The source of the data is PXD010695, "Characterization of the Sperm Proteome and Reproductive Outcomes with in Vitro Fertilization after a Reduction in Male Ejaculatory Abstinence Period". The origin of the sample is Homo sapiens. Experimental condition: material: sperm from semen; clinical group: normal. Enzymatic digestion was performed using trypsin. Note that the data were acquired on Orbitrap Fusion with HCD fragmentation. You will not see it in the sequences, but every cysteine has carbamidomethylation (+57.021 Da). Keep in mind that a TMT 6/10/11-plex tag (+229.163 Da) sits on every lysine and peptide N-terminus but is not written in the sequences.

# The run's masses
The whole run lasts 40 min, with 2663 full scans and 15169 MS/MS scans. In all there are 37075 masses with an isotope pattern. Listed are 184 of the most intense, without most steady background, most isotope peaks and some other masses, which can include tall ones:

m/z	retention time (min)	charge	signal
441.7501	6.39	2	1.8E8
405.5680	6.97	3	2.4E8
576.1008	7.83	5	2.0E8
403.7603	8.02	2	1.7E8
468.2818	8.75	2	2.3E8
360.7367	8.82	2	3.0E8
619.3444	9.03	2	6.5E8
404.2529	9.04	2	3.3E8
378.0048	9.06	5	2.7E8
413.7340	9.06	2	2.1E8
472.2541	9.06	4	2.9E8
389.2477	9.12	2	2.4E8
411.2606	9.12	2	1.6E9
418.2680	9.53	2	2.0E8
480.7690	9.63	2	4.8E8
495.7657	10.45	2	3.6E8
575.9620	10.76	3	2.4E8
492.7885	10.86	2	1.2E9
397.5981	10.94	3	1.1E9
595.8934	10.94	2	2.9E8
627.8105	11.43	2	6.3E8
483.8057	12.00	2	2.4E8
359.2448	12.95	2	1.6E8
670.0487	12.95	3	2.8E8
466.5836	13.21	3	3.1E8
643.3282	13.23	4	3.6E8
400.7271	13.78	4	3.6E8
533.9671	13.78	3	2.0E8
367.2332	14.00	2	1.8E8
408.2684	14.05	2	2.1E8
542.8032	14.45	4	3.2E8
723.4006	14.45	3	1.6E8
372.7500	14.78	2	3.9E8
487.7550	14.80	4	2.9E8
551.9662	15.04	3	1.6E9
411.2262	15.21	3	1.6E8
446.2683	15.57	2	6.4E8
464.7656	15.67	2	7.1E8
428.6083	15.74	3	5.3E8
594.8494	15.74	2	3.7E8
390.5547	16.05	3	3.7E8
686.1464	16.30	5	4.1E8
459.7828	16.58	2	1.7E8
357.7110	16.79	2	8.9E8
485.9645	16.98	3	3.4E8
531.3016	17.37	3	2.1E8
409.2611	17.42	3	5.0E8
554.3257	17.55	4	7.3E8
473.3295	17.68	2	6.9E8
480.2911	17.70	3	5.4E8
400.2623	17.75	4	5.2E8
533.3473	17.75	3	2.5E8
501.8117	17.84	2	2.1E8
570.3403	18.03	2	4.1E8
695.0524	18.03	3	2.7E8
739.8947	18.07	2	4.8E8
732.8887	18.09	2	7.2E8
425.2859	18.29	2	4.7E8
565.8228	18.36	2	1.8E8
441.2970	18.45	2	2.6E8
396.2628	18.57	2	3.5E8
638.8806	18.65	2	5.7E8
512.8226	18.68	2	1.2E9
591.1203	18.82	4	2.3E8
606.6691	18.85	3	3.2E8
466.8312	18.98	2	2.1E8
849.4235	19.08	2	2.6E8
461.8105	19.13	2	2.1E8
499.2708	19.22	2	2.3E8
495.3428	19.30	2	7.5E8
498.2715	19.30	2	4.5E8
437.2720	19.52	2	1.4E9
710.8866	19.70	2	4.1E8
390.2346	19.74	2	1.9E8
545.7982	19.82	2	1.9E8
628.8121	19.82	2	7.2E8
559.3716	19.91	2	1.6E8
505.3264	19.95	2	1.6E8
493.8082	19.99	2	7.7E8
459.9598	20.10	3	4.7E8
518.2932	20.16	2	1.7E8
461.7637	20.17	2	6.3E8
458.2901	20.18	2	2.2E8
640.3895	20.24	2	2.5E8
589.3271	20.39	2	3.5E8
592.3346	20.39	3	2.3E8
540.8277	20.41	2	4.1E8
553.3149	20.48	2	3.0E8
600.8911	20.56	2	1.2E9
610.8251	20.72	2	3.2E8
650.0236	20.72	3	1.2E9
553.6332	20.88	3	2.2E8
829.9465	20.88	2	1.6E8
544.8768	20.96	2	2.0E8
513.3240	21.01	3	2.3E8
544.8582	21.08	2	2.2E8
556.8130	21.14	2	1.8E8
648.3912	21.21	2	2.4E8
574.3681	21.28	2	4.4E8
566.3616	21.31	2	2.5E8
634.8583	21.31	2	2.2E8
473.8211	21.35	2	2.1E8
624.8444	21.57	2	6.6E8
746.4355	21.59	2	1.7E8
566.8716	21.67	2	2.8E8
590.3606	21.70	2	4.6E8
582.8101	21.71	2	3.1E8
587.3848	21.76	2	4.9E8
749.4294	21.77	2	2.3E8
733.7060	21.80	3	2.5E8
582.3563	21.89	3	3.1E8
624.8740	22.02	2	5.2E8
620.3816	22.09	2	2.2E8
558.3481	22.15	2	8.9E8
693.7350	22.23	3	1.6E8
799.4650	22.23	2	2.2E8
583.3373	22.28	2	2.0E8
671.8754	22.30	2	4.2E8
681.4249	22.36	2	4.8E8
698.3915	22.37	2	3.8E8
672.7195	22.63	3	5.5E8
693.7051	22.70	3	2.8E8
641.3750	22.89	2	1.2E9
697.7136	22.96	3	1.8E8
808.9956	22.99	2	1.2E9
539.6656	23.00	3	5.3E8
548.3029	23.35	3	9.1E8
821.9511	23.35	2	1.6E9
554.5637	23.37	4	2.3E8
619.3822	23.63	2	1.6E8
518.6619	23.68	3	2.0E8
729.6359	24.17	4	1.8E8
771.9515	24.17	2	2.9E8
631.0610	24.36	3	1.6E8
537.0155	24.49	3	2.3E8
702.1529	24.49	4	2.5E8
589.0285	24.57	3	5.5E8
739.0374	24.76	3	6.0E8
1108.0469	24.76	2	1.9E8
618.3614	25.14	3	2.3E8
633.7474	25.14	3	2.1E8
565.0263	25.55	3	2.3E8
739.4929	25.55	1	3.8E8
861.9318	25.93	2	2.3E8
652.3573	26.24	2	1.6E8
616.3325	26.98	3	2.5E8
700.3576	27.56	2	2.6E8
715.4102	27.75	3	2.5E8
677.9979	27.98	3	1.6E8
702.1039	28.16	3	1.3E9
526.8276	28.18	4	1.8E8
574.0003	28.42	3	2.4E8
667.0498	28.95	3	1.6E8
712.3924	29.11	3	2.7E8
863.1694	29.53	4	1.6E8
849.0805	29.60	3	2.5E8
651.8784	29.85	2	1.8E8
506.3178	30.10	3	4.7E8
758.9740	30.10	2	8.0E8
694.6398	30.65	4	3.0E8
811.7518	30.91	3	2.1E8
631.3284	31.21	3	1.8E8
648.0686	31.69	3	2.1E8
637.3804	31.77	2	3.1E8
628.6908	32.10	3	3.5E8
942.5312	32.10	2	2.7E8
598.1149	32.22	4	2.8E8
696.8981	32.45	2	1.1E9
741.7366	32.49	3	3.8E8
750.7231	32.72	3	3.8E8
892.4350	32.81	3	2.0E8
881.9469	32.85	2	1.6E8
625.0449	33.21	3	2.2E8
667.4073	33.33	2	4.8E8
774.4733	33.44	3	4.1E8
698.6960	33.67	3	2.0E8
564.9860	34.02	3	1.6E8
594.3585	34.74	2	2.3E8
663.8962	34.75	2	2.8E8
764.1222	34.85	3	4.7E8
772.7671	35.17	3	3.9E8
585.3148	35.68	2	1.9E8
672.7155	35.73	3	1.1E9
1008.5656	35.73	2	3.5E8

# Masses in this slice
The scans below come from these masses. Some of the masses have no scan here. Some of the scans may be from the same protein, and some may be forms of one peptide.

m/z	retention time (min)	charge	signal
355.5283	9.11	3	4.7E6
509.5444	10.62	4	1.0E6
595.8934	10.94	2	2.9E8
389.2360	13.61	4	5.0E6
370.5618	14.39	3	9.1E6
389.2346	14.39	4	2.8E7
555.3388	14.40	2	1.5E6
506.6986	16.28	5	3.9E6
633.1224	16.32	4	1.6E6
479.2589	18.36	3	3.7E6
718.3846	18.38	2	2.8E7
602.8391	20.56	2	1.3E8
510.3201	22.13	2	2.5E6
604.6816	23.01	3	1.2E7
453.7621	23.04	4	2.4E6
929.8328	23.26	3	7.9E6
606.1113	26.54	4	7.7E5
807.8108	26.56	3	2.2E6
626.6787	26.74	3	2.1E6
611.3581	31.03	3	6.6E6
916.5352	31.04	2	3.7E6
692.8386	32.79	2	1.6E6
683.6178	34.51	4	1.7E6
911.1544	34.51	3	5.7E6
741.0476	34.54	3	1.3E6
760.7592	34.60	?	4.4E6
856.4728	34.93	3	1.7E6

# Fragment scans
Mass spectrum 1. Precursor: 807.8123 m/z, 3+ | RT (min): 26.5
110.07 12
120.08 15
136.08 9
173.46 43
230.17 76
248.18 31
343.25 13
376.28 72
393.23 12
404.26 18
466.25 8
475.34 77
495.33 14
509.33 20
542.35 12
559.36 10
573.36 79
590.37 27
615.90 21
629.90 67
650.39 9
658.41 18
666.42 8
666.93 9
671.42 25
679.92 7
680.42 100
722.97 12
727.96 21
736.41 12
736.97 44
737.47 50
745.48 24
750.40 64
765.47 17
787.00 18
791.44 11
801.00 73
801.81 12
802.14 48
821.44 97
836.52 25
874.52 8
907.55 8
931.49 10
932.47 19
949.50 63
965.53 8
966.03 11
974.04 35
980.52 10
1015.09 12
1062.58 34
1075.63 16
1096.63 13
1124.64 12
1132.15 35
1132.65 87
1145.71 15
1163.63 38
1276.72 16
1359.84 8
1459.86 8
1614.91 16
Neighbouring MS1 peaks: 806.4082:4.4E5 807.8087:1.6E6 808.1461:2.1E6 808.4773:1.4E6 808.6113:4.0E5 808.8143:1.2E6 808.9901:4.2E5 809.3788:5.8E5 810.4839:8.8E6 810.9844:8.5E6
Top candidate: YGKPLQLTLQACDVK (confidence 0.99)
Protein: Zinc finger ZZ-type and EF-hand domain-containing protein 1 (ZZEF1, O43149)
Annotated peaks: 136.08 -> immonium Y, 230.17 -> tag ion, 376.28 -> y1, 393.23 -> b1, 404.26 -> b3^2, 466.25 -> y6-H2O^2, 475.34 -> y2, 509.33 -> b5^2, 573.36 -> b6^2, 590.37 -> y3, 629.90 -> b7^2, 666.42 -> int PLQLTL, 671.42 -> b8-H2O^2, 680.42 -> b8^2, 727.96 -> b9-H2O^2, 736.97 -> b9^2, 737.47 -> b9^2+i, 750.40 -> y4, 801.00 -> b10^2, 801.81 -> precursor-H2O^3, 802.14 -> precursor-NH3^3, 821.44 -> y5, 836.52 -> b11^2, 931.49 -> y6-H2O, 932.47 -> y6-NH3, 949.50 -> y6, 965.53 -> b13-NH3^2, 966.03 -> b13-NH3^2+i, 974.04 -> b13^2, 1015.09 -> y14^2, 1062.58 -> y7, 1145.71 -> b6, 1163.63 -> y8, 1276.72 -> y9, 1359.84 -> b8, 1614.91 -> y12

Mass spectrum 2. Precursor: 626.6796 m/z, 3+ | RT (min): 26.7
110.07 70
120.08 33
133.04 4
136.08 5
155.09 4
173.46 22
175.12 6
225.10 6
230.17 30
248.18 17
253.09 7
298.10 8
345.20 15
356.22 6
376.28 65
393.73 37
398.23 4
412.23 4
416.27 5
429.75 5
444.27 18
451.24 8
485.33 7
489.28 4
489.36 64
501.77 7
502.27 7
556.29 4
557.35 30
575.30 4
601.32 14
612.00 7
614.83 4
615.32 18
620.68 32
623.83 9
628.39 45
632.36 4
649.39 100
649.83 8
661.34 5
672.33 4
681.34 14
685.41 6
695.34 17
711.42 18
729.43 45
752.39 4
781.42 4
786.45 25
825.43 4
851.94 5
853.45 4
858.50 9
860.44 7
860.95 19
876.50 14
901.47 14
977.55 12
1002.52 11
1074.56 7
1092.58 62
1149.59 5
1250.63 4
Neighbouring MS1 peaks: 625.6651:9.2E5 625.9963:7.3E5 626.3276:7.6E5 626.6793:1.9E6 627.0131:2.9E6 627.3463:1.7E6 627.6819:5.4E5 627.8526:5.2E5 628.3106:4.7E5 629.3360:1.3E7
Top candidate: DVIATFTDHCIK (confidence 0.99)
Protein: Zinc finger ZZ-type and EF-hand domain-containing protein 1 (ZZEF1, O43149)
Annotated peaks: 110.07 -> immonium H, 120.08 -> immonium F, 133.04 -> immonium C(cam), 225.10 -> int DH-CO, 230.17 -> tag ion, 253.09 -> int DH, 298.10 -> int HC, 345.20 -> b1, 376.28 -> y1, 393.73 -> y4^2, 416.27 -> a2, 444.27 -> b2, 451.24 -> y5^2, 489.36 -> y2, 501.77 -> y6^2, 502.27 -> y6^2+i, 557.35 -> b3, 575.30 -> y7^2, 615.32 -> b9^2, 620.68 -> precursor-H2O^3, 628.39 -> b4, 632.36 -> y3-NH3, 649.39 -> y3, 661.34 -> y9^2, 695.34 -> b10^2, 711.42 -> b5-H2O, 729.43 -> b5, 786.45 -> y4, 858.50 -> b6-H2O, 876.50 -> b6, 901.47 -> y5, 977.55 -> b7, 1002.52 -> y6, 1074.56 -> b8-H2O, 1092.58 -> b8, 1149.59 -> y7, 1250.63 -> y8

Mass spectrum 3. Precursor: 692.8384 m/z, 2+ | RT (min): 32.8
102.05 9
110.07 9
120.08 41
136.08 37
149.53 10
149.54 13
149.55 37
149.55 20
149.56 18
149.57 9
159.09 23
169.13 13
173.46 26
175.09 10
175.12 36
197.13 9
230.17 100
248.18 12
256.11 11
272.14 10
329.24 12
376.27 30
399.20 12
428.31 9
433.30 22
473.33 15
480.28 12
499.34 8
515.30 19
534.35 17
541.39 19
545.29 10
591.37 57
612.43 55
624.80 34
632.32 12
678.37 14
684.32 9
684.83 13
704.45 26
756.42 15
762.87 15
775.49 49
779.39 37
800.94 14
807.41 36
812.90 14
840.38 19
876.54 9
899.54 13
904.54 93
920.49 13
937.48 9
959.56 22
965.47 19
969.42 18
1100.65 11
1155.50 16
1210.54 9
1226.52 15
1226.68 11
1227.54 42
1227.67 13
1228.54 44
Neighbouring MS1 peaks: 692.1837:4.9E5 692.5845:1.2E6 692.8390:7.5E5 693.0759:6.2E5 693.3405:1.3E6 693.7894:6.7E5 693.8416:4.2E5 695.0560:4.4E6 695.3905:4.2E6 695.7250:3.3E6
Top candidate: WESFWMNR (confidence 0.99)
Protein: Intraflagellar transport protein 122 homolog (IFT122, Q9HBG6)
Annotated peaks: 102.05 -> immonium E, 120.08 -> immonium F, 159.09 -> immonium W, 175.12 -> y1, 230.17 -> tag ion, 272.14 -> y2-NH3, 545.29 -> b2, 632.32 -> b3, 684.32 -> precursor-NH3^2, 779.39 -> b4, 840.38 -> y6, 937.48 -> a5, 965.47 -> b5, 969.42 -> y7

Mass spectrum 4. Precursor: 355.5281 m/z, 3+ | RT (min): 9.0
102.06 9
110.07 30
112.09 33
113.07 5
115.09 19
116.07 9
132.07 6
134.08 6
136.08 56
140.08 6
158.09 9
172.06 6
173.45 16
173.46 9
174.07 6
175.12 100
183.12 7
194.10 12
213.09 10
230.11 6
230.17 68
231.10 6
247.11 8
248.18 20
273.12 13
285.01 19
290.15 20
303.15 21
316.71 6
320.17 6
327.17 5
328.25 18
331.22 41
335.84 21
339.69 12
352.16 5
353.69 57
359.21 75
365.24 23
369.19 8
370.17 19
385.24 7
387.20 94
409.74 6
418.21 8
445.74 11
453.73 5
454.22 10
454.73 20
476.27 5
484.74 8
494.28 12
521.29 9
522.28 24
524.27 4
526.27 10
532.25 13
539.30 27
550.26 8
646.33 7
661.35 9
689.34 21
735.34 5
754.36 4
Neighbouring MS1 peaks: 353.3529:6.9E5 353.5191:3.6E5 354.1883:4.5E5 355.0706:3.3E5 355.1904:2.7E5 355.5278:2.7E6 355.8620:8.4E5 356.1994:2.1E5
Top candidate: no reliable match

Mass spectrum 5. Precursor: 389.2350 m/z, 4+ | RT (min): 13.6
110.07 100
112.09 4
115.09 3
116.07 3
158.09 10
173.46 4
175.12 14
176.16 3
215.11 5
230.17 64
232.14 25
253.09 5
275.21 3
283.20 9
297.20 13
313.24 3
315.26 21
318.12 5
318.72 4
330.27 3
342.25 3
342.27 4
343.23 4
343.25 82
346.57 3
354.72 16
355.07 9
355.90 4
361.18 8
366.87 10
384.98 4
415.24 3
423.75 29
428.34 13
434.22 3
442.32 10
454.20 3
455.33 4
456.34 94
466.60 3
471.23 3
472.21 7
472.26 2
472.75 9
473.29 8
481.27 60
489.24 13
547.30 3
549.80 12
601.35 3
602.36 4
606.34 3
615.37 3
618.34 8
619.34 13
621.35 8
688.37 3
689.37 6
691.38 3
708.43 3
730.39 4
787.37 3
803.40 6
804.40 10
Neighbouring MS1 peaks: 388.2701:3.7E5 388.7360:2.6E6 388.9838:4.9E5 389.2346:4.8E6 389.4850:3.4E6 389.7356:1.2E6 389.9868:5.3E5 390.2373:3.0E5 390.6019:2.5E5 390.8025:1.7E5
Top candidate: not identified

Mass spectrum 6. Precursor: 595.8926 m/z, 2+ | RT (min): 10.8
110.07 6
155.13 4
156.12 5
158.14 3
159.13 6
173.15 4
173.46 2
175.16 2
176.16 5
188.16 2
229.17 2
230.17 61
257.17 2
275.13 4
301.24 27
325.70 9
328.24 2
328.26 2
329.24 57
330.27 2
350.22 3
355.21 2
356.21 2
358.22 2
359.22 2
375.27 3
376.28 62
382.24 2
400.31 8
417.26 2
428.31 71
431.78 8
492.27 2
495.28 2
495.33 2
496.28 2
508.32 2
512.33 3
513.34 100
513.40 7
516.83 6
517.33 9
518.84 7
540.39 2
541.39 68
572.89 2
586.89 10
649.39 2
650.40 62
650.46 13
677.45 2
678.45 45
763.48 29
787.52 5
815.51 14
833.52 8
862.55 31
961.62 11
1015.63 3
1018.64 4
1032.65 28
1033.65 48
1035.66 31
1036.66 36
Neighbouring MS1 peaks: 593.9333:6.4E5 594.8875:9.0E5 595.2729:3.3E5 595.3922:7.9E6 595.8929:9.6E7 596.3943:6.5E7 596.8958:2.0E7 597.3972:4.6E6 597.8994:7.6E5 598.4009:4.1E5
Top candidate: unidentified

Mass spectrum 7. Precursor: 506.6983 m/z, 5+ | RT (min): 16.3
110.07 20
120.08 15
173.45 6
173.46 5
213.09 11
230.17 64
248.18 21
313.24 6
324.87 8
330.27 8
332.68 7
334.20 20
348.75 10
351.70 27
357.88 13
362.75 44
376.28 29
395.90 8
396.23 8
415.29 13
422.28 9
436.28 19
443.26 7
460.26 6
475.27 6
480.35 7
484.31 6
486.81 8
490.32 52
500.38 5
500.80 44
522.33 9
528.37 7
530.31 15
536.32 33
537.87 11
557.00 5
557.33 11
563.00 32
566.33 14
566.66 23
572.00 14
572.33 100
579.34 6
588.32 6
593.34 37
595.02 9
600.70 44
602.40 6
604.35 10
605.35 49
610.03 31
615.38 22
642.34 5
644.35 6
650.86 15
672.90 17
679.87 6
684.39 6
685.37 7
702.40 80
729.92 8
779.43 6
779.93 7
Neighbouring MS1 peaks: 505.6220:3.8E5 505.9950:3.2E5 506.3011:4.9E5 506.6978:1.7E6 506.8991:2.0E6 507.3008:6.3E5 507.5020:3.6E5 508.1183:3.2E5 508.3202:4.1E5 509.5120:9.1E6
Top candidate: KHFEANN[+0.9840]GKLPDNK (confidence 0.99)
Protein: Leucine--tRNA ligase, cytoplasmic (LARS1, Q9P2J5)
Annotated peaks: 110.07 -> immonium H, 120.08 -> immonium F, 213.09 -> int PD, 230.17 -> tag ion, 334.20 -> b4^3, 351.70 -> y4^2, 357.88 -> b5^3, 362.75 -> b2^2, 376.28 -> y1, 395.90 -> b6^3, 396.23 -> b6^3+i, 415.29 -> int GK, 436.28 -> b3^2, 490.32 -> y2, 500.80 -> b4^2, 528.37 -> int GKL, 530.31 -> int N[+0.9840]GK, 536.32 -> b5^2, 572.33 -> b9^3, 588.32 -> y3-NH3, 593.34 -> b6^2, 605.35 -> y3, 610.03 -> b10^3, 615.38 -> y7^2, 642.34 -> b7-NH3^2, 644.35 -> int NN[+0.9840]GK, 650.86 -> b7^2, 672.90 -> y8^2, 684.39 -> y4-H2O, 685.37 -> y4-NH3, 702.40 -> y4, 729.92 -> y9^2

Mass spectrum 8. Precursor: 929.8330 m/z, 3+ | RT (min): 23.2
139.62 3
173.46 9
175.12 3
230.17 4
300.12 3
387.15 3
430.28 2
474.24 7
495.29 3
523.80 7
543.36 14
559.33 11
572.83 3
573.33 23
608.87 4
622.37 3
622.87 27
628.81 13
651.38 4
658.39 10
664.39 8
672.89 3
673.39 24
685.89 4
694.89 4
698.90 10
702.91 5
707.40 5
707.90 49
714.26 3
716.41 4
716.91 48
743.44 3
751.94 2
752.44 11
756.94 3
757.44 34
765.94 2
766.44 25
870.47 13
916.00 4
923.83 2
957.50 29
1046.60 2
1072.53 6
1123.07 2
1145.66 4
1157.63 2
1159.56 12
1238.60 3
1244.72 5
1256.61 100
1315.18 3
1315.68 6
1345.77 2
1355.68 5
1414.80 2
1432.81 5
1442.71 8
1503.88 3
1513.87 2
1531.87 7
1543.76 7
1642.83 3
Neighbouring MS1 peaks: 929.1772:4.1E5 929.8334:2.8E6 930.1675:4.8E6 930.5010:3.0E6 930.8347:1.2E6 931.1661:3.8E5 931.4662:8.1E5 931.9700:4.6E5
Top candidate: EDKGTGVVTSVPSDSPDDIAALR (confidence 0.99)
Protein: Leucine--tRNA ligase, cytoplasmic (LARS1, Q9P2J5)
Annotated peaks: 175.12 -> y1, 230.17 -> tag ion, 300.12 -> int PSD, 387.15 -> int PSDS, 430.28 -> y4, 474.24 -> b2, 495.29 -> b5^2, 523.80 -> b6^2, 543.36 -> y5, 573.33 -> b7^2, 622.87 -> b8^2, 628.81 -> y12^2, 658.39 -> y6, 664.39 -> b9-H2O^2, 673.39 -> b9^2, 707.90 -> b10-H2O^2, 716.91 -> b10^2, 757.44 -> b11-H2O^2, 766.44 -> b11^2, 870.47 -> y8, 916.00 -> b14^2, 923.83 -> precursor-H2O^3, 957.50 -> y9, 1072.53 -> y10, 1123.07 -> b18^2, 1145.66 -> b7, 1157.63 -> y21^2, 1159.56 -> y11, 1238.60 -> y12-H2O, 1244.72 -> b8, 1256.61 -> y12, 1345.77 -> b9, 1355.68 -> y13, 1414.80 -> b10-H2O, 1432.81 -> b10, 1442.71 -> y14, 1503.88 -> a11, 1513.87 -> b11-H2O, 1531.87 -> b11, 1543.76 -> y15, 1642.83 -> y16

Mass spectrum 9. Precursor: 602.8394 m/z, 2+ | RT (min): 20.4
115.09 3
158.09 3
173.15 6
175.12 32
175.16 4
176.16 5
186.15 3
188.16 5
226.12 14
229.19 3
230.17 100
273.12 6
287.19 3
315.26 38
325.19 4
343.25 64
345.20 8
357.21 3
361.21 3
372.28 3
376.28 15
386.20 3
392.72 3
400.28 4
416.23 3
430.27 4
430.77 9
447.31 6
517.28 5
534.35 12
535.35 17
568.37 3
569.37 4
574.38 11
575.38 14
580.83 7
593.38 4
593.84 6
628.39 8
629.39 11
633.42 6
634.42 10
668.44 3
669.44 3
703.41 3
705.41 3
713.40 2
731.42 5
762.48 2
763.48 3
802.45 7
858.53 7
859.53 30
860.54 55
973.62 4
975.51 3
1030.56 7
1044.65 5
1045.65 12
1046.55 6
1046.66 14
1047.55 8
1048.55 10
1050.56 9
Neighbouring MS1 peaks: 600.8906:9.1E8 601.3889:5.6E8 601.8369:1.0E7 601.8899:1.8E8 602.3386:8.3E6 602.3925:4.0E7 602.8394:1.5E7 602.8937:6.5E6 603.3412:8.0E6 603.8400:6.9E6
Top candidate: DATLTALDR (confidence 0.90)
Protein: Trifunctional enzyme subunit alpha, mitochondrial (HADHA, P40939)
Annotated peaks: 158.09 -> y1-NH3, 175.12 -> y1, 230.17 -> tag ion, 273.12 -> y2-NH3, 345.20 -> b1, 386.20 -> y3-NH3, 416.23 -> b2, 517.28 -> b3, 593.84 -> precursor-H2O^2, 713.40 -> b5-H2O, 731.42 -> b5, 802.45 -> b6, 1030.56 -> b8

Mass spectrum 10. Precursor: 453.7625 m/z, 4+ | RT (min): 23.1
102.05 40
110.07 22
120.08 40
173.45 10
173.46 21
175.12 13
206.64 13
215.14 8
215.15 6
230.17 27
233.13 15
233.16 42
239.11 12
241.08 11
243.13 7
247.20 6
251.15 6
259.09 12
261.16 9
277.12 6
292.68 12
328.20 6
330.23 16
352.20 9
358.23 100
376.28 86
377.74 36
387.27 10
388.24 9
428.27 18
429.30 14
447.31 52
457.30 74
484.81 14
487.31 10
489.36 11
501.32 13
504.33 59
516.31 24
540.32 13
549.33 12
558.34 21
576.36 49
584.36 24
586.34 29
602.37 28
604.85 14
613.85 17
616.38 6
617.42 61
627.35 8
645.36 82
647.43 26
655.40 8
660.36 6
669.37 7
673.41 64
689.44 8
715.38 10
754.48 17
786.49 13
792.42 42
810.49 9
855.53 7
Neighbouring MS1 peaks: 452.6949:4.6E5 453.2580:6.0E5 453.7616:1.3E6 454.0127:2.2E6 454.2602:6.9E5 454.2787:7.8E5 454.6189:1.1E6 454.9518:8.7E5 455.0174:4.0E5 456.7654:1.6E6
Top candidate: QVEEELTHLQK (confidence 0.99)
Protein: Isoform 2 of Tropomyosin alpha-4 chain (TPM4, P67936-2)
Annotated peaks: 102.05 -> immonium E, 110.07 -> immonium H, 215.14 -> int LT, 230.17 -> tag ion, 239.11 -> int TH, 241.08 -> int EE-H2O, 243.13 -> int EL, 251.15 -> int HL, 259.09 -> int EE, 330.23 -> a1, 352.20 -> int LTH, 358.23 -> b1, 376.28 -> y1, 377.74 -> y4^2, 428.27 -> y5^2, 429.30 -> a2, 457.30 -> b2, 484.81 -> y6^2, 487.31 -> y2-NH3, 504.33 -> y2, 540.32 -> y7-H2O^2, 549.33 -> y7^2, 558.34 -> a3, 586.34 -> b3, 604.85 -> y8-H2O^2, 613.85 -> y8^2, 617.42 -> y3, 669.37 -> y9-H2O^2, 715.38 -> b4, 754.48 -> y4, 855.53 -> y5
Further peaks fit a co-eluting peptide: ASITALEAK (3+), giving 388.24 -> b2, 447.31 -> y2, 501.32 -> b3, 576.36 -> y3, 602.37 -> b4, 673.41 -> b5, 689.44 -> y4, 786.49 -> b6

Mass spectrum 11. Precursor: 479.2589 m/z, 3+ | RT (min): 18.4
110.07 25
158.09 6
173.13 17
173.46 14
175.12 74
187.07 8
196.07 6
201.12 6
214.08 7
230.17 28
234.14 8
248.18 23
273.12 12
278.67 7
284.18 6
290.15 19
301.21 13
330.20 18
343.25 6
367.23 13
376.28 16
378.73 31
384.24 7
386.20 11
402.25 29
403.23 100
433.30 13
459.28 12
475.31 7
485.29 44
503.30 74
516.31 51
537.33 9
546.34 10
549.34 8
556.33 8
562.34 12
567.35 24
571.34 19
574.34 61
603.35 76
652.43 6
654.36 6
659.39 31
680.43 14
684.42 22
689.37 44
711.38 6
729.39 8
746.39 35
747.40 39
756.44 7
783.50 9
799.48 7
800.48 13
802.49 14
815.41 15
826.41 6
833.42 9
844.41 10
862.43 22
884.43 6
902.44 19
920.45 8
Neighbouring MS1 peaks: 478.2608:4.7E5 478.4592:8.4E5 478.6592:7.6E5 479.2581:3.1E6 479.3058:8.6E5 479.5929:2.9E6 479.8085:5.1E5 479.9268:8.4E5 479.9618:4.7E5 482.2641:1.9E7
Top candidate: ATTADGSSILDR (confidence 0.99)
Protein: COP9 signalosome complex subunit 4 (COPS4, Q9BT78)
Annotated peaks: 158.09 -> y1-NH3, 173.13 -> int SI-CO, 175.12 -> y1, 187.07 -> int AD, 201.12 -> int SI, 230.17 -> tag ion, 273.12 -> y2-NH3, 290.15 -> y2, 301.21 -> b1, 384.24 -> b2-H2O, 386.20 -> y3-NH3, 402.25 -> b2, 403.23 -> y3, 475.31 -> a3, 485.29 -> b3-H2O, 503.30 -> b3, 516.31 -> y4, 546.34 -> a4, 556.33 -> b4-H2O, 574.34 -> b4, 603.35 -> y5, 689.37 -> b5, 729.39 -> y7-H2O, 746.39 -> b6, 747.40 -> y7, 815.41 -> b7-H2O, 833.42 -> b7, 844.41 -> y8-H2O, 862.43 -> y8, 902.44 -> b8-H2O, 920.45 -> b8

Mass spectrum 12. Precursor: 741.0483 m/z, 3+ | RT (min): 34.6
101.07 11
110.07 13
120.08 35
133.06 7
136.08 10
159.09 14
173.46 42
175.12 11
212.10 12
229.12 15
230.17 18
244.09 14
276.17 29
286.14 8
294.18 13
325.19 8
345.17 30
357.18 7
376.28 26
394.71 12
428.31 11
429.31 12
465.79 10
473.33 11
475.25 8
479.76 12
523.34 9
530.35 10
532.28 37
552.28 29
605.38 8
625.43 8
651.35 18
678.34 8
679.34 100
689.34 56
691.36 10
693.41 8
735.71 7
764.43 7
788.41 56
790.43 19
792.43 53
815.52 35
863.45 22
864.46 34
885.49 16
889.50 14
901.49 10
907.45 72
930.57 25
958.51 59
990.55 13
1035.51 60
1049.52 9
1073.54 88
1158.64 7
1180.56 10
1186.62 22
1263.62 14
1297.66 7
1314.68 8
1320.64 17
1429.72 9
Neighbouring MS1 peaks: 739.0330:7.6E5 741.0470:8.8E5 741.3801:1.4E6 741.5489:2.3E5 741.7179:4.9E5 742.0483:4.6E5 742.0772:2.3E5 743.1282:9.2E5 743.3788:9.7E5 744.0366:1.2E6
Top candidate: MNGFIDQIDGIVHFETR (confidence 0.99)
Protein: COP9 signalosome complex subunit 4 (COPS4, Q9BT78)
Annotated peaks: 101.07 -> immonium Q, 110.07 -> immonium H, 120.08 -> immonium F, 175.12 -> y1, 229.12 -> int ID, 230.17 -> tag ion, 244.09 -> int DQ, 276.17 -> y2, 286.14 -> int IDG, 345.17 -> y5^2, 357.18 -> int IDQ, 394.71 -> y6^2, 475.25 -> b2, 479.76 -> y8^2, 532.28 -> b3, 552.28 -> y4, 651.35 -> a4, 679.34 -> b4, 689.34 -> y5, 764.43 -> a5, 788.41 -> y6, 792.43 -> b5, 901.49 -> y7, 907.45 -> b6, 958.51 -> y8, 1035.51 -> b7, 1073.54 -> y9, 1186.62 -> y10, 1263.62 -> b9, 1297.66 -> y11-NH3, 1314.68 -> y11, 1320.64 -> b10, 1429.72 -> y12

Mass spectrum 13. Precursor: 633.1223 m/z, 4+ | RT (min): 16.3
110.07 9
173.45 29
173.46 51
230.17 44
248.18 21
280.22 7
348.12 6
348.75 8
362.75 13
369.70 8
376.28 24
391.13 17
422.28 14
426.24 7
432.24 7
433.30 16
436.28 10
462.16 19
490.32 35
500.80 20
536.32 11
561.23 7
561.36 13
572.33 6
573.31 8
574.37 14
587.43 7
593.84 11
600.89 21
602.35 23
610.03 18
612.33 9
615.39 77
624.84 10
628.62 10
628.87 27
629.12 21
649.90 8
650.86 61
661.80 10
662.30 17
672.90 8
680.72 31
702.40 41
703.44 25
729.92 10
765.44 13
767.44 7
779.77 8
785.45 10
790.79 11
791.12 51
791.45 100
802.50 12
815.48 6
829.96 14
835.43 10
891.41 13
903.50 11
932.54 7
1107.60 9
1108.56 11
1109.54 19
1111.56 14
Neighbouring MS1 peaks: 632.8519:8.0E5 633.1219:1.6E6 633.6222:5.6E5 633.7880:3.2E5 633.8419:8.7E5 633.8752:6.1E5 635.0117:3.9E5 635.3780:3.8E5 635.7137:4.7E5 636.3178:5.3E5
Same neutral mass as scan 7, in a different charge state and at about the same time. Recurring here: scan 7's b9^3, b10^3, y1, y2, y4, y7^2, y8^2 and y9^2.
Top candidate: KHFEANN[+0.9840]GKLPDNK (confidence 0.98)
Protein: Leucine--tRNA ligase, cytoplasmic (LARS1, Q9P2J5)
Annotated peaks: 110.07 -> immonium H, 230.17 -> tag ion, 362.75 -> b2^2, 376.28 -> y1, 436.28 -> b3^2, 490.32 -> y2, 500.80 -> b4^2, 536.32 -> b5^2, 572.33 -> b9^3, 587.43 -> b1, 610.03 -> b10^3, 615.39 -> y7^2, 628.62 -> precursor-H2O^4, 628.87 -> precursor-NH3^4, 629.12 -> precursor-NH3^4+i, 650.86 -> b7^2, 672.90 -> y8^2, 680.72 -> b12^3, 702.40 -> y4, 729.92 -> y9^2, 765.44 -> y10^2, 815.48 -> y5, 829.96 -> y11^2, 903.50 -> y12^2

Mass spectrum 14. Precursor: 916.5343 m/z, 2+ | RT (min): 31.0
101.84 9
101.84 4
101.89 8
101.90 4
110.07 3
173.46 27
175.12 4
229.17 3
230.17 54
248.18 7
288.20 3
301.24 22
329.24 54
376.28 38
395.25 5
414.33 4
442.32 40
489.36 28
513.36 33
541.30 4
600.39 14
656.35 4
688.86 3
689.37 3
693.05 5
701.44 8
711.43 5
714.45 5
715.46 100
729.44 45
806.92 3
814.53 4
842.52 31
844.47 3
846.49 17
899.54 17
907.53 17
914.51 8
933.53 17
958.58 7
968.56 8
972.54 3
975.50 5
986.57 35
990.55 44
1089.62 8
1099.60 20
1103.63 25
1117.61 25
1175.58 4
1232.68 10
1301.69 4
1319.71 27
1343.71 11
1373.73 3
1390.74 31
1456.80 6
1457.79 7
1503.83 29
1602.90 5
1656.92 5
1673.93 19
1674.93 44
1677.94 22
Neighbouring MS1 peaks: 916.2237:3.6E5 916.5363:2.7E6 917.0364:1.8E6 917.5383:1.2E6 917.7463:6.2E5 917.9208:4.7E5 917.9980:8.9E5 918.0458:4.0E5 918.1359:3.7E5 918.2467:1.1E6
Top candidate: VIASELGSMPELK (confidence 0.99)
Protein: Leucine--tRNA ligase, cytoplasmic (LARS1, Q9P2J5)
Annotated peaks: 230.17 -> tag ion, 301.24 -> a1, 329.24 -> b1, 376.28 -> y1, 414.33 -> a2, 442.32 -> b2, 489.36 -> y2, 513.36 -> b3, 600.39 -> b4, 701.44 -> a5, 711.43 -> b5-H2O, 715.46 -> y4, 729.44 -> b5, 814.53 -> a6, 842.52 -> b6, 846.49 -> y5, 899.54 -> b7, 907.53 -> precursor-H2O^2, 933.53 -> y6, 958.58 -> a8, 968.56 -> b8-H2O, 972.54 -> y7-H2O, 986.57 -> b8, 990.55 -> y7, 1089.62 -> a9, 1099.60 -> b9-H2O, 1103.63 -> y8, 1117.61 -> b9, 1232.68 -> y9, 1301.69 -> y10-H2O, 1319.71 -> y10, 1343.71 -> b11, 1373.73 -> y11-NH3, 1390.74 -> y11, 1456.80 -> b12, 1457.79 -> b12+i, 1503.83 -> y12

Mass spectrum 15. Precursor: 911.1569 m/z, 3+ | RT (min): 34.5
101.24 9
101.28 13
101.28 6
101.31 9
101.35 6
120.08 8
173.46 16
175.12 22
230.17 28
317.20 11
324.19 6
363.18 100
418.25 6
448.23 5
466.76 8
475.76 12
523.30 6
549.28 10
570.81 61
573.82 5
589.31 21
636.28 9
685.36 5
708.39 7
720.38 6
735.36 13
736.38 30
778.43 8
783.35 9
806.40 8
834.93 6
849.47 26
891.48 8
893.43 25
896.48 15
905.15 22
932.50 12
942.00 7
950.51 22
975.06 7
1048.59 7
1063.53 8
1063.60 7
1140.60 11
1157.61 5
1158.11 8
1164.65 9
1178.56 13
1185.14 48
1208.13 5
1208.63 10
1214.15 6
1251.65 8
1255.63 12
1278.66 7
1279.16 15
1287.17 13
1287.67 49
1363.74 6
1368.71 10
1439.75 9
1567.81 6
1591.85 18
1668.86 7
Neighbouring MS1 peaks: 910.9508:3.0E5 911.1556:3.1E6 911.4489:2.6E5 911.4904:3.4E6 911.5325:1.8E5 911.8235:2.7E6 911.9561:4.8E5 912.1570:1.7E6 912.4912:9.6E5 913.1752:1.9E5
Top candidate: STGNFLTLTQAIDKFSADGMR (confidence 0.99)
Protein: Leucine--tRNA ligase, cytoplasmic (LARS1, Q9P2J5)
Annotated peaks: 120.08 -> immonium F, 175.12 -> y1, 230.17 -> tag ion, 317.20 -> b1, 363.18 -> y3, 418.25 -> b2, 570.81 -> y8^2, 589.31 -> b4, 636.28 -> y6, 708.39 -> a5, 720.38 -> y11^2, 736.38 -> b5, 783.35 -> y7, 834.93 -> y13^2, 849.47 -> b6, 891.48 -> y14^2, 905.15 -> precursor-H2O^3, 932.50 -> b7-H2O, 942.00 -> y15^2, 950.51 -> b7, 975.06 -> b14^2, 1048.59 -> b15^2, 1063.60 -> b8, 1140.60 -> y8, 1157.61 -> y19^2, 1158.11 -> y19^2+i, 1164.65 -> b9, 1185.14 -> b18^2, 1208.13 -> y20^2, 1208.63 -> y20^2+i, 1255.63 -> y9, 1363.74 -> b11, 1368.71 -> y10, 1439.75 -> y11, 1567.81 -> y12, 1591.85 -> b13, 1668.86 -> y13

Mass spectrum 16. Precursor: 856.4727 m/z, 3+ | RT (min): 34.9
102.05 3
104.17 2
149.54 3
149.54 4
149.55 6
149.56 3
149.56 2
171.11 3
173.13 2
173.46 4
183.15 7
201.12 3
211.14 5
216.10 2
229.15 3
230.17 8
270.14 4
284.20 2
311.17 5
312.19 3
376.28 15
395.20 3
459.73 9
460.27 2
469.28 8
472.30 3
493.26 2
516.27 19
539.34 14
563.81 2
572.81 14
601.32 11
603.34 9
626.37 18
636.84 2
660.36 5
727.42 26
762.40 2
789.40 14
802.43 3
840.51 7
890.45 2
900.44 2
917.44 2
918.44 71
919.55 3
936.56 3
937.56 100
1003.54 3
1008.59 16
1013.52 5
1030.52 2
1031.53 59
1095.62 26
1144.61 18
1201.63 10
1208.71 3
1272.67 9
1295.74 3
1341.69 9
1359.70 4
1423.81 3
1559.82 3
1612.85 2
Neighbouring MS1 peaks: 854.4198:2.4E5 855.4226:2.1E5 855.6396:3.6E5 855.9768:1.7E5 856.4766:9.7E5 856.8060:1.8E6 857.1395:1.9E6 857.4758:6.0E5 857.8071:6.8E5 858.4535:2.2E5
Top candidate: ELMGEEILGASLSAPLTSYK (confidence 0.99)
Protein: Leucine--tRNA ligase, cytoplasmic (LARS1, Q9P2J5)
Annotated peaks: 102.05 -> immonium E, 171.11 -> int LG, 173.13 -> int SL-CO, 183.15 -> int PL-CO, 201.12 -> int SL, 211.14 -> int PL, 216.10 -> int GAS, 230.17 -> tag ion, 284.20 -> int ILG, 312.19 -> int PLT, 376.28 -> y1, 460.27 -> y6-H2O^2, 469.28 -> y6^2, 472.30 -> b2, 539.34 -> y2, 603.34 -> b3, 626.37 -> y3, 660.36 -> b4, 727.42 -> y4, 789.40 -> b5, 840.51 -> y5, 890.45 -> a6, 900.44 -> b6-H2O, 918.44 -> b6, 919.55 -> y6-H2O, 937.56 -> y6, 1003.54 -> a7, 1008.59 -> y7, 1013.52 -> b7-H2O, 1031.53 -> b7, 1095.62 -> y8, 1144.61 -> b8, 1201.63 -> b9, 1208.71 -> y9, 1272.67 -> b10, 1295.74 -> y10, 1341.69 -> b11-H2O, 1359.70 -> b11, 1423.81 -> y12, 1559.82 -> b13, 1612.85 -> b14-H2O

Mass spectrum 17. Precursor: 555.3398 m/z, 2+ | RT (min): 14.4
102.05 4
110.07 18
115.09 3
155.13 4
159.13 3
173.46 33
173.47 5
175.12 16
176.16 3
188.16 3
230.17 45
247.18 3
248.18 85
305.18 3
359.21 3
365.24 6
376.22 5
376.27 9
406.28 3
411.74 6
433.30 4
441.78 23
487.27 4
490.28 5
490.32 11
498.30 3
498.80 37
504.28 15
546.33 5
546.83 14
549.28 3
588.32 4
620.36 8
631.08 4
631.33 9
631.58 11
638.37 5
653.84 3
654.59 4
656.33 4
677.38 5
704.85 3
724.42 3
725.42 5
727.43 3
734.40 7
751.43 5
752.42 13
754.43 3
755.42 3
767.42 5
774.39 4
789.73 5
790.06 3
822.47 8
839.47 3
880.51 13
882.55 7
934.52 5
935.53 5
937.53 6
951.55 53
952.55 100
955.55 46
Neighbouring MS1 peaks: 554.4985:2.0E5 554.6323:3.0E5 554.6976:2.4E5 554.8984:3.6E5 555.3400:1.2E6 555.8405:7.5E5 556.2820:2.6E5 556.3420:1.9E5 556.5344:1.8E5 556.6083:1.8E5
Top candidate: LEHAAALR (confidence 0.90)
Protein: GRIP1-associated protein 1 (GRIPAP1, Q4V328)
Annotated peaks: 102.05 -> immonium E, 110.07 -> immonium H, 175.12 -> y1, 230.17 -> tag ion, 376.22 -> b5^2, 411.74 -> b6^2, 546.33 -> precursor-H2O^2, 546.83 -> precursor-NH3^2, 638.37 -> y6, 751.43 -> b5, 767.42 -> y7, 822.47 -> b6

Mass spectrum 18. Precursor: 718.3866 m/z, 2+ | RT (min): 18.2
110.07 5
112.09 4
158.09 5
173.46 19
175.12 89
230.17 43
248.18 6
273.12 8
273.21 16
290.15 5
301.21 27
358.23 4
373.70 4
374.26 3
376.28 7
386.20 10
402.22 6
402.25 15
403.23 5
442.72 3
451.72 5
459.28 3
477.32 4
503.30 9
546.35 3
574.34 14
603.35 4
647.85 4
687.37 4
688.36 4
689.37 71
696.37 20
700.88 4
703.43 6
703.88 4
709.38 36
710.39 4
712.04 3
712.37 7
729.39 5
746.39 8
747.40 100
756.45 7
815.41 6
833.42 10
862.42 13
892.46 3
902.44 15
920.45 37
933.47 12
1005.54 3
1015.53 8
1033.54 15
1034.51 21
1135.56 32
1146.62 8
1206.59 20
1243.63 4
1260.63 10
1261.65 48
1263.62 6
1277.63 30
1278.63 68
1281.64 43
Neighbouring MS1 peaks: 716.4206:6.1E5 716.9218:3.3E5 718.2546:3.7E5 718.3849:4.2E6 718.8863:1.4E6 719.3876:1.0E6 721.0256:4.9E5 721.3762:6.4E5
The same neutral mass as scan 11, at another charge and at about the same time. The peaks in common include that scan's b7, b8, y1, y2, y3, y5, y7 and y8.
Top candidate: ATTADGSSILDR (confidence 0.99)
Protein: COP9 signalosome complex subunit 4 (COPS4, Q9BT78)
Annotated peaks: 112.09 -> immonium R-NH3, 158.09 -> y1-NH3, 175.12 -> y1, 230.17 -> tag ion, 273.12 -> y2-NH3, 273.21 -> a1, 290.15 -> y2, 301.21 -> b1, 374.26 -> a2, 386.20 -> y3-NH3, 402.25 -> b2, 403.23 -> y3, 503.30 -> b3, 546.35 -> a4, 574.34 -> b4, 603.35 -> y5, 689.37 -> b5, 709.38 -> precursor-H2O^2, 729.39 -> y7-H2O, 746.39 -> b6, 747.40 -> y7, 815.41 -> b7-H2O, 833.42 -> b7, 862.42 -> y8, 892.46 -> a8, 902.44 -> b8-H2O, 920.45 -> b8, 933.47 -> y9, 1005.54 -> a9, 1015.53 -> b9-H2O, 1033.54 -> b9, 1034.51 -> y10, 1135.56 -> y11, 1146.62 -> b10, 1243.63 -> b11-H2O, 1261.65 -> b11

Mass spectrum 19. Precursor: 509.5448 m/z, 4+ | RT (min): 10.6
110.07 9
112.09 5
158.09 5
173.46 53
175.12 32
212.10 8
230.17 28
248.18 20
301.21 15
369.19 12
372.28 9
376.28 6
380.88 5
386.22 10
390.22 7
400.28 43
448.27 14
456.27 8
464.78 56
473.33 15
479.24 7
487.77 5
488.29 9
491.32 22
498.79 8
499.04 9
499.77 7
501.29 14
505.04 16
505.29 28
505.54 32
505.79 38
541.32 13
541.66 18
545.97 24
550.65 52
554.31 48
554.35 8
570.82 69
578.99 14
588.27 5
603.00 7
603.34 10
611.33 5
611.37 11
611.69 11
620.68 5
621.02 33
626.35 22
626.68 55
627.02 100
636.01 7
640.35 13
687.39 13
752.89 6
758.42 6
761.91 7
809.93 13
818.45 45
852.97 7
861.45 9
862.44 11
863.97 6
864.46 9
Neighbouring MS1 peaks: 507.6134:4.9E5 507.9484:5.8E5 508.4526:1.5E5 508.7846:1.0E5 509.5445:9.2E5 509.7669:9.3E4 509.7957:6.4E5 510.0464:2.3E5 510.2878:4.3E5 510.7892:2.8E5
Top candidate: AVPGGQRPDNAKPNR (confidence 0.99)
Protein: Solute carrier family 38 member 10 (SLC38A10, Q9HBR0)
Annotated peaks: 112.09 -> immonium R-NH3, 158.09 -> y1-NH3, 175.12 -> y1, 212.10 -> int PN, 230.17 -> tag ion, 301.21 -> b1, 369.19 -> y3-NH3, 372.28 -> a2, 380.88 -> y8^3, 386.22 -> y3, 400.28 -> b2, 448.27 -> b7^2, 456.27 -> y6-NH3^2, 464.78 -> y6^2, 505.04 -> precursor-H2O^4, 505.29 -> precursor-NH3^4, 505.54 -> precursor-NH3^4+i, 505.79 -> precursor-NH3^4+2i, 545.97 -> y13^3, 550.65 -> b12^3, 554.31 -> b9^2, 554.35 -> b4, 570.82 -> y8^2, 578.99 -> y14^3, 611.33 -> b10^2, 611.37 -> b5, 621.02 -> b14^3, 640.35 -> y9-NH3^2, 809.93 -> y13-NH3^2, 818.45 -> y13^2

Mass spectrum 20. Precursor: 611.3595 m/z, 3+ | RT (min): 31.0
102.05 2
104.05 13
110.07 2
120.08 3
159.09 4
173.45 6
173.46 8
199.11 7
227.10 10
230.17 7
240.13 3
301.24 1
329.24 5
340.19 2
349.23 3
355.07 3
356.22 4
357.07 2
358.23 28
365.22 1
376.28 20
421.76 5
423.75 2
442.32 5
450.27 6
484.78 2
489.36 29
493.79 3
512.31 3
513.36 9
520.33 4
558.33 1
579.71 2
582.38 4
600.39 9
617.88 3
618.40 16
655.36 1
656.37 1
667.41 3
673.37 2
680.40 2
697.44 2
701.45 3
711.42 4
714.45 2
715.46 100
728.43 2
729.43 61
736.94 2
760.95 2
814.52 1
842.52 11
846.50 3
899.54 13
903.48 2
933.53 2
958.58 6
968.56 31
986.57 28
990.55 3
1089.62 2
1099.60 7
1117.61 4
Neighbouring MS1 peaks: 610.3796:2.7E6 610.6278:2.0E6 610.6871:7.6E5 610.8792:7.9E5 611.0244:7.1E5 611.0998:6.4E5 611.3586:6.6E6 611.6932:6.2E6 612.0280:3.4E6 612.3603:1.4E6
Same neutral mass as scan 14, at another charge and at about the same time. Recurring here: scan 14's b8, b9, y1, y2, y4, y5, y6 and y7.
Top candidate: VIASELGSMPELK (confidence 0.99)
Protein: Leucine--tRNA ligase, cytoplasmic (LARS1, Q9P2J5)
Annotated peaks: 102.05 -> immonium E, 104.05 -> immonium M, 199.11 -> int PE-CO, 227.10 -> int PE, 230.17 -> tag ion, 301.24 -> a1, 329.24 -> b1, 340.19 -> int PEL, 349.23 -> y4-H2O^2, 358.23 -> y4^2, 376.28 -> y1, 423.75 -> y5^2, 442.32 -> b2, 489.36 -> y2, 513.36 -> b3, 582.38 -> b4-H2O, 600.39 -> b4, 618.40 -> y3, 697.44 -> y4-H2O, 711.42 -> b5-H2O, 715.46 -> y4, 729.43 -> b5, 814.52 -> a6, 842.52 -> b6, 846.50 -> y5, 899.54 -> b7, 933.53 -> y6, 958.58 -> a8, 968.56 -> b8-H2O, 986.57 -> b8, 990.55 -> y7, 1089.62 -> a9, 1099.60 -> b9-H2O, 1117.61 -> b9

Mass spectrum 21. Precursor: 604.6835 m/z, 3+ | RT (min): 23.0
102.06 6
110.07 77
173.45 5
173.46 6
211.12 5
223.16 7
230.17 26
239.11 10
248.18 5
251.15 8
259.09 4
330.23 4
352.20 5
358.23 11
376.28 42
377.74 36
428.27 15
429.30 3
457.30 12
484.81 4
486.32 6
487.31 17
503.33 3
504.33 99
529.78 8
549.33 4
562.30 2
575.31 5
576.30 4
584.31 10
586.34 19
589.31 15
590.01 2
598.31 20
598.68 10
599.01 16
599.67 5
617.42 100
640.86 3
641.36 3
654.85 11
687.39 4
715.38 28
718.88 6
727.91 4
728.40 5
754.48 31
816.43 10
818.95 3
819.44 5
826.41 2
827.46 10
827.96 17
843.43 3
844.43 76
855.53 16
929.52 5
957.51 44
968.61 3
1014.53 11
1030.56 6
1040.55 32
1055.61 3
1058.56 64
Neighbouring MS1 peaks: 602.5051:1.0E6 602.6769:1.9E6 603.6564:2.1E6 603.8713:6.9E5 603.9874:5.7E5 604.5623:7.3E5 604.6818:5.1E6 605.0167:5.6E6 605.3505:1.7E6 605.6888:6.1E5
Same neutral mass as scan 10, in a different charge state and at about the same time. Shared peaks include that scan's y2, y3, y4, y4^2, y5, y5^2, y6^2 and y7^2.
Top candidate: QVEEELTHLQK (confidence 0.99)
Protein: Isoform 2 of Tropomyosin alpha-4 chain (TPM4, P67936-2)
Annotated peaks: 102.06 -> immonium E, 110.07 -> immonium H, 211.12 -> int TH-CO, 223.16 -> int HL-CO, 230.17 -> tag ion, 239.11 -> int TH, 251.15 -> int HL, 259.09 -> int EE, 330.23 -> a1, 352.20 -> int LTH, 358.23 -> b1, 376.28 -> y1, 377.74 -> y4^2, 428.27 -> y5^2, 429.30 -> a2, 457.30 -> b2, 484.81 -> y6^2, 486.32 -> y2-H2O, 487.31 -> y2-NH3, 504.33 -> y2, 549.33 -> y7^2, 586.34 -> b3, 589.31 -> b8-H2O^2, 598.31 -> b8^2, 598.68 -> precursor-H2O^3, 599.01 -> precursor-NH3^3, 617.42 -> y3, 654.85 -> b9^2, 687.39 -> a4, 715.38 -> b4, 718.88 -> b10^2, 727.91 -> y10^2, 728.40 -> y10^2+i, 754.48 -> y4, 816.43 -> a5, 826.41 -> b5-H2O, 844.43 -> b5, 855.53 -> y5, 929.52 -> a6, 957.51 -> b6, 968.61 -> y6, 1030.56 -> a7, 1040.55 -> b7-H2O, 1058.56 -> b7

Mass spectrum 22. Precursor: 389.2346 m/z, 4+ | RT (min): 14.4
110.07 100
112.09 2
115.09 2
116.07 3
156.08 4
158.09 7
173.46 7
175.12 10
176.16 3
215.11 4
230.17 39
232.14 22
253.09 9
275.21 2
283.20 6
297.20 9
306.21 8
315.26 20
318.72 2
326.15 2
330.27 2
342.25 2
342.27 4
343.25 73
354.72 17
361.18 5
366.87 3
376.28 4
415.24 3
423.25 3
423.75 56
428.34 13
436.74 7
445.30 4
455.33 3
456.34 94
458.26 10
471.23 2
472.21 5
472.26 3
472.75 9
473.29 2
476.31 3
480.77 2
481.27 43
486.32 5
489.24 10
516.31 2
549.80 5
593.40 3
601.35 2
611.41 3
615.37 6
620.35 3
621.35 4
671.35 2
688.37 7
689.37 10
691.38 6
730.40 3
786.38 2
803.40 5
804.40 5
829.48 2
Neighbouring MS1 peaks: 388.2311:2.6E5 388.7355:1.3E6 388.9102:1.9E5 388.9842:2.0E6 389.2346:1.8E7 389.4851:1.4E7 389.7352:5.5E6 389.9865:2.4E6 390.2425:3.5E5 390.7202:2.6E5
Top candidate: unidentified

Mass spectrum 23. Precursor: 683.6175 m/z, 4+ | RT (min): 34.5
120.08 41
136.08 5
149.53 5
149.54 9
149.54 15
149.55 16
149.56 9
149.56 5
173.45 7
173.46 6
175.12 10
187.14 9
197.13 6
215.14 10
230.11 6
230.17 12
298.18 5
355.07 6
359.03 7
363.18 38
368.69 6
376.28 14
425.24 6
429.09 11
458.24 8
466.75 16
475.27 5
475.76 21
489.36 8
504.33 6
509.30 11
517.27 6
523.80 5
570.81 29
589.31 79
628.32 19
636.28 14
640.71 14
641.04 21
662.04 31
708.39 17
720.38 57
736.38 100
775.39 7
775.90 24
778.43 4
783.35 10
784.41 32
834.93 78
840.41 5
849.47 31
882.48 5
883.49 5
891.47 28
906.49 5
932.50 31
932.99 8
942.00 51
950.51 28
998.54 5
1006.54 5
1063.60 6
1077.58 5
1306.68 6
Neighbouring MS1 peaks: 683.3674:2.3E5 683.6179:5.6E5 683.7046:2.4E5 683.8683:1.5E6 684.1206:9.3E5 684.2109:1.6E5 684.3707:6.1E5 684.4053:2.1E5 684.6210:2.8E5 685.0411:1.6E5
Same neutral mass as scan 15, at another charge and at about the same time. The peaks in common include scan 15's y3, y6, y7, y8^2, y11^2, y13^2, y14^2 and y15^2.
Top candidate: STGNFLTLTQAIDKFSADGMR (confidence 0.99)
Protein: Leucine--tRNA ligase, cytoplasmic (LARS1, Q9P2J5)
Annotated peaks: 120.08 -> immonium F, 175.12 -> y1, 187.14 -> int LT-CO, 197.13 -> int LT-H2O, 215.14 -> int LT, 230.11 -> int TQ, 230.17 -> tag ion, 363.18 -> y3, 475.27 -> b3, 570.81 -> y8^2, 589.31 -> b4, 628.32 -> y9^2, 636.28 -> y6, 708.39 -> a5, 720.38 -> y11^2, 736.38 -> b5, 775.90 -> y12-NH3^2, 783.35 -> y7, 784.41 -> y12^2, 834.93 -> y13^2, 849.47 -> b6, 882.48 -> y14-H2O^2, 891.47 -> y14^2, 932.50 -> b7-H2O, 932.99 -> y15-H2O^2, 942.00 -> y15^2, 950.51 -> b7, 998.54 -> y16^2, 1063.60 -> b8

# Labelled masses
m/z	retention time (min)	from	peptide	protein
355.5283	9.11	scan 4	no label	-
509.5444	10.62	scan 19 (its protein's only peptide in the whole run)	AVPGGQRPDNAKPNR	SLC38A10 (rests on one peptide)
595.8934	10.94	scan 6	no label	-
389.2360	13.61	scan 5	no label	-
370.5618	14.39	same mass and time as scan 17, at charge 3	LEHAAALR	GRIPAP1
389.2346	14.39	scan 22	no label	-
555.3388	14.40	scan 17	LEHAAALR	GRIPAP1
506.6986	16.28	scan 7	KHFEANN[+0.9840]GKLPDNK	LARS1
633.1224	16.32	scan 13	KHFEANN[+0.9840]GKLPDNK	LARS1
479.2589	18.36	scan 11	ATTADGSSILDR	COPS4
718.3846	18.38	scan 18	ATTADGSSILDR	COPS4
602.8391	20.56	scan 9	DATLTALDR	HADHA
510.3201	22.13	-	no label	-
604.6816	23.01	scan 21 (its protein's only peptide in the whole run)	QVEEELTHLQK	TPM4 (rests on one peptide)
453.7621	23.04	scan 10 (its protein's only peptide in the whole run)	QVEEELTHLQK	TPM4 (rests on one peptide)
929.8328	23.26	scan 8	EDKGTGVVTSVPSDSPDDIAALR	LARS1
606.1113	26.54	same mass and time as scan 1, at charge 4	YGKPLQLTLQACDVK	ZZEF1
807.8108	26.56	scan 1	YGKPLQLTLQACDVK	ZZEF1
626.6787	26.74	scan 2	DVIATFTDHCIK	ZZEF1
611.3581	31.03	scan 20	VIASELGSMPELK	LARS1
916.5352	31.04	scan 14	VIASELGSMPELK	LARS1
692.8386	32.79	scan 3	WESFWMNR	IFT122
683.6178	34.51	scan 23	STGNFLTLTQAIDKFSADGMR	LARS1
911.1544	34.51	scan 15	STGNFLTLTQAIDKFSADGMR	LARS1
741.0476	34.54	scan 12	MNGFIDQIDGIVHFETR	COPS4
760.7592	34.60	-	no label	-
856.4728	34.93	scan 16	ELMGEEILGASLSAPLTSYK	LARS1

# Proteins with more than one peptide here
- Scans 1 and 2: 2 peptides of Zinc finger ZZ-type and EF-hand domain-containing protein 1 (ZZEF1, O43149). These scans cover residues 524-538 and 2220-2231 of its 2961 residues.
- Scans 7, 8, 13, 14, 15, 16, 20 and 23: 5 peptides of Leucine--tRNA ligase, cytoplasmic (LARS1, Q9P2J5). These scans cover residues 351-370, 382-404, 720-740 and 957-983 of its 1176 residues.
- Scans 11, 12 and 18: 2 peptides of COP9 signalosome complex subunit 4 (COPS4, Q9BT78). These scans cover residues 291-302 and 348-364 of its 406 residues.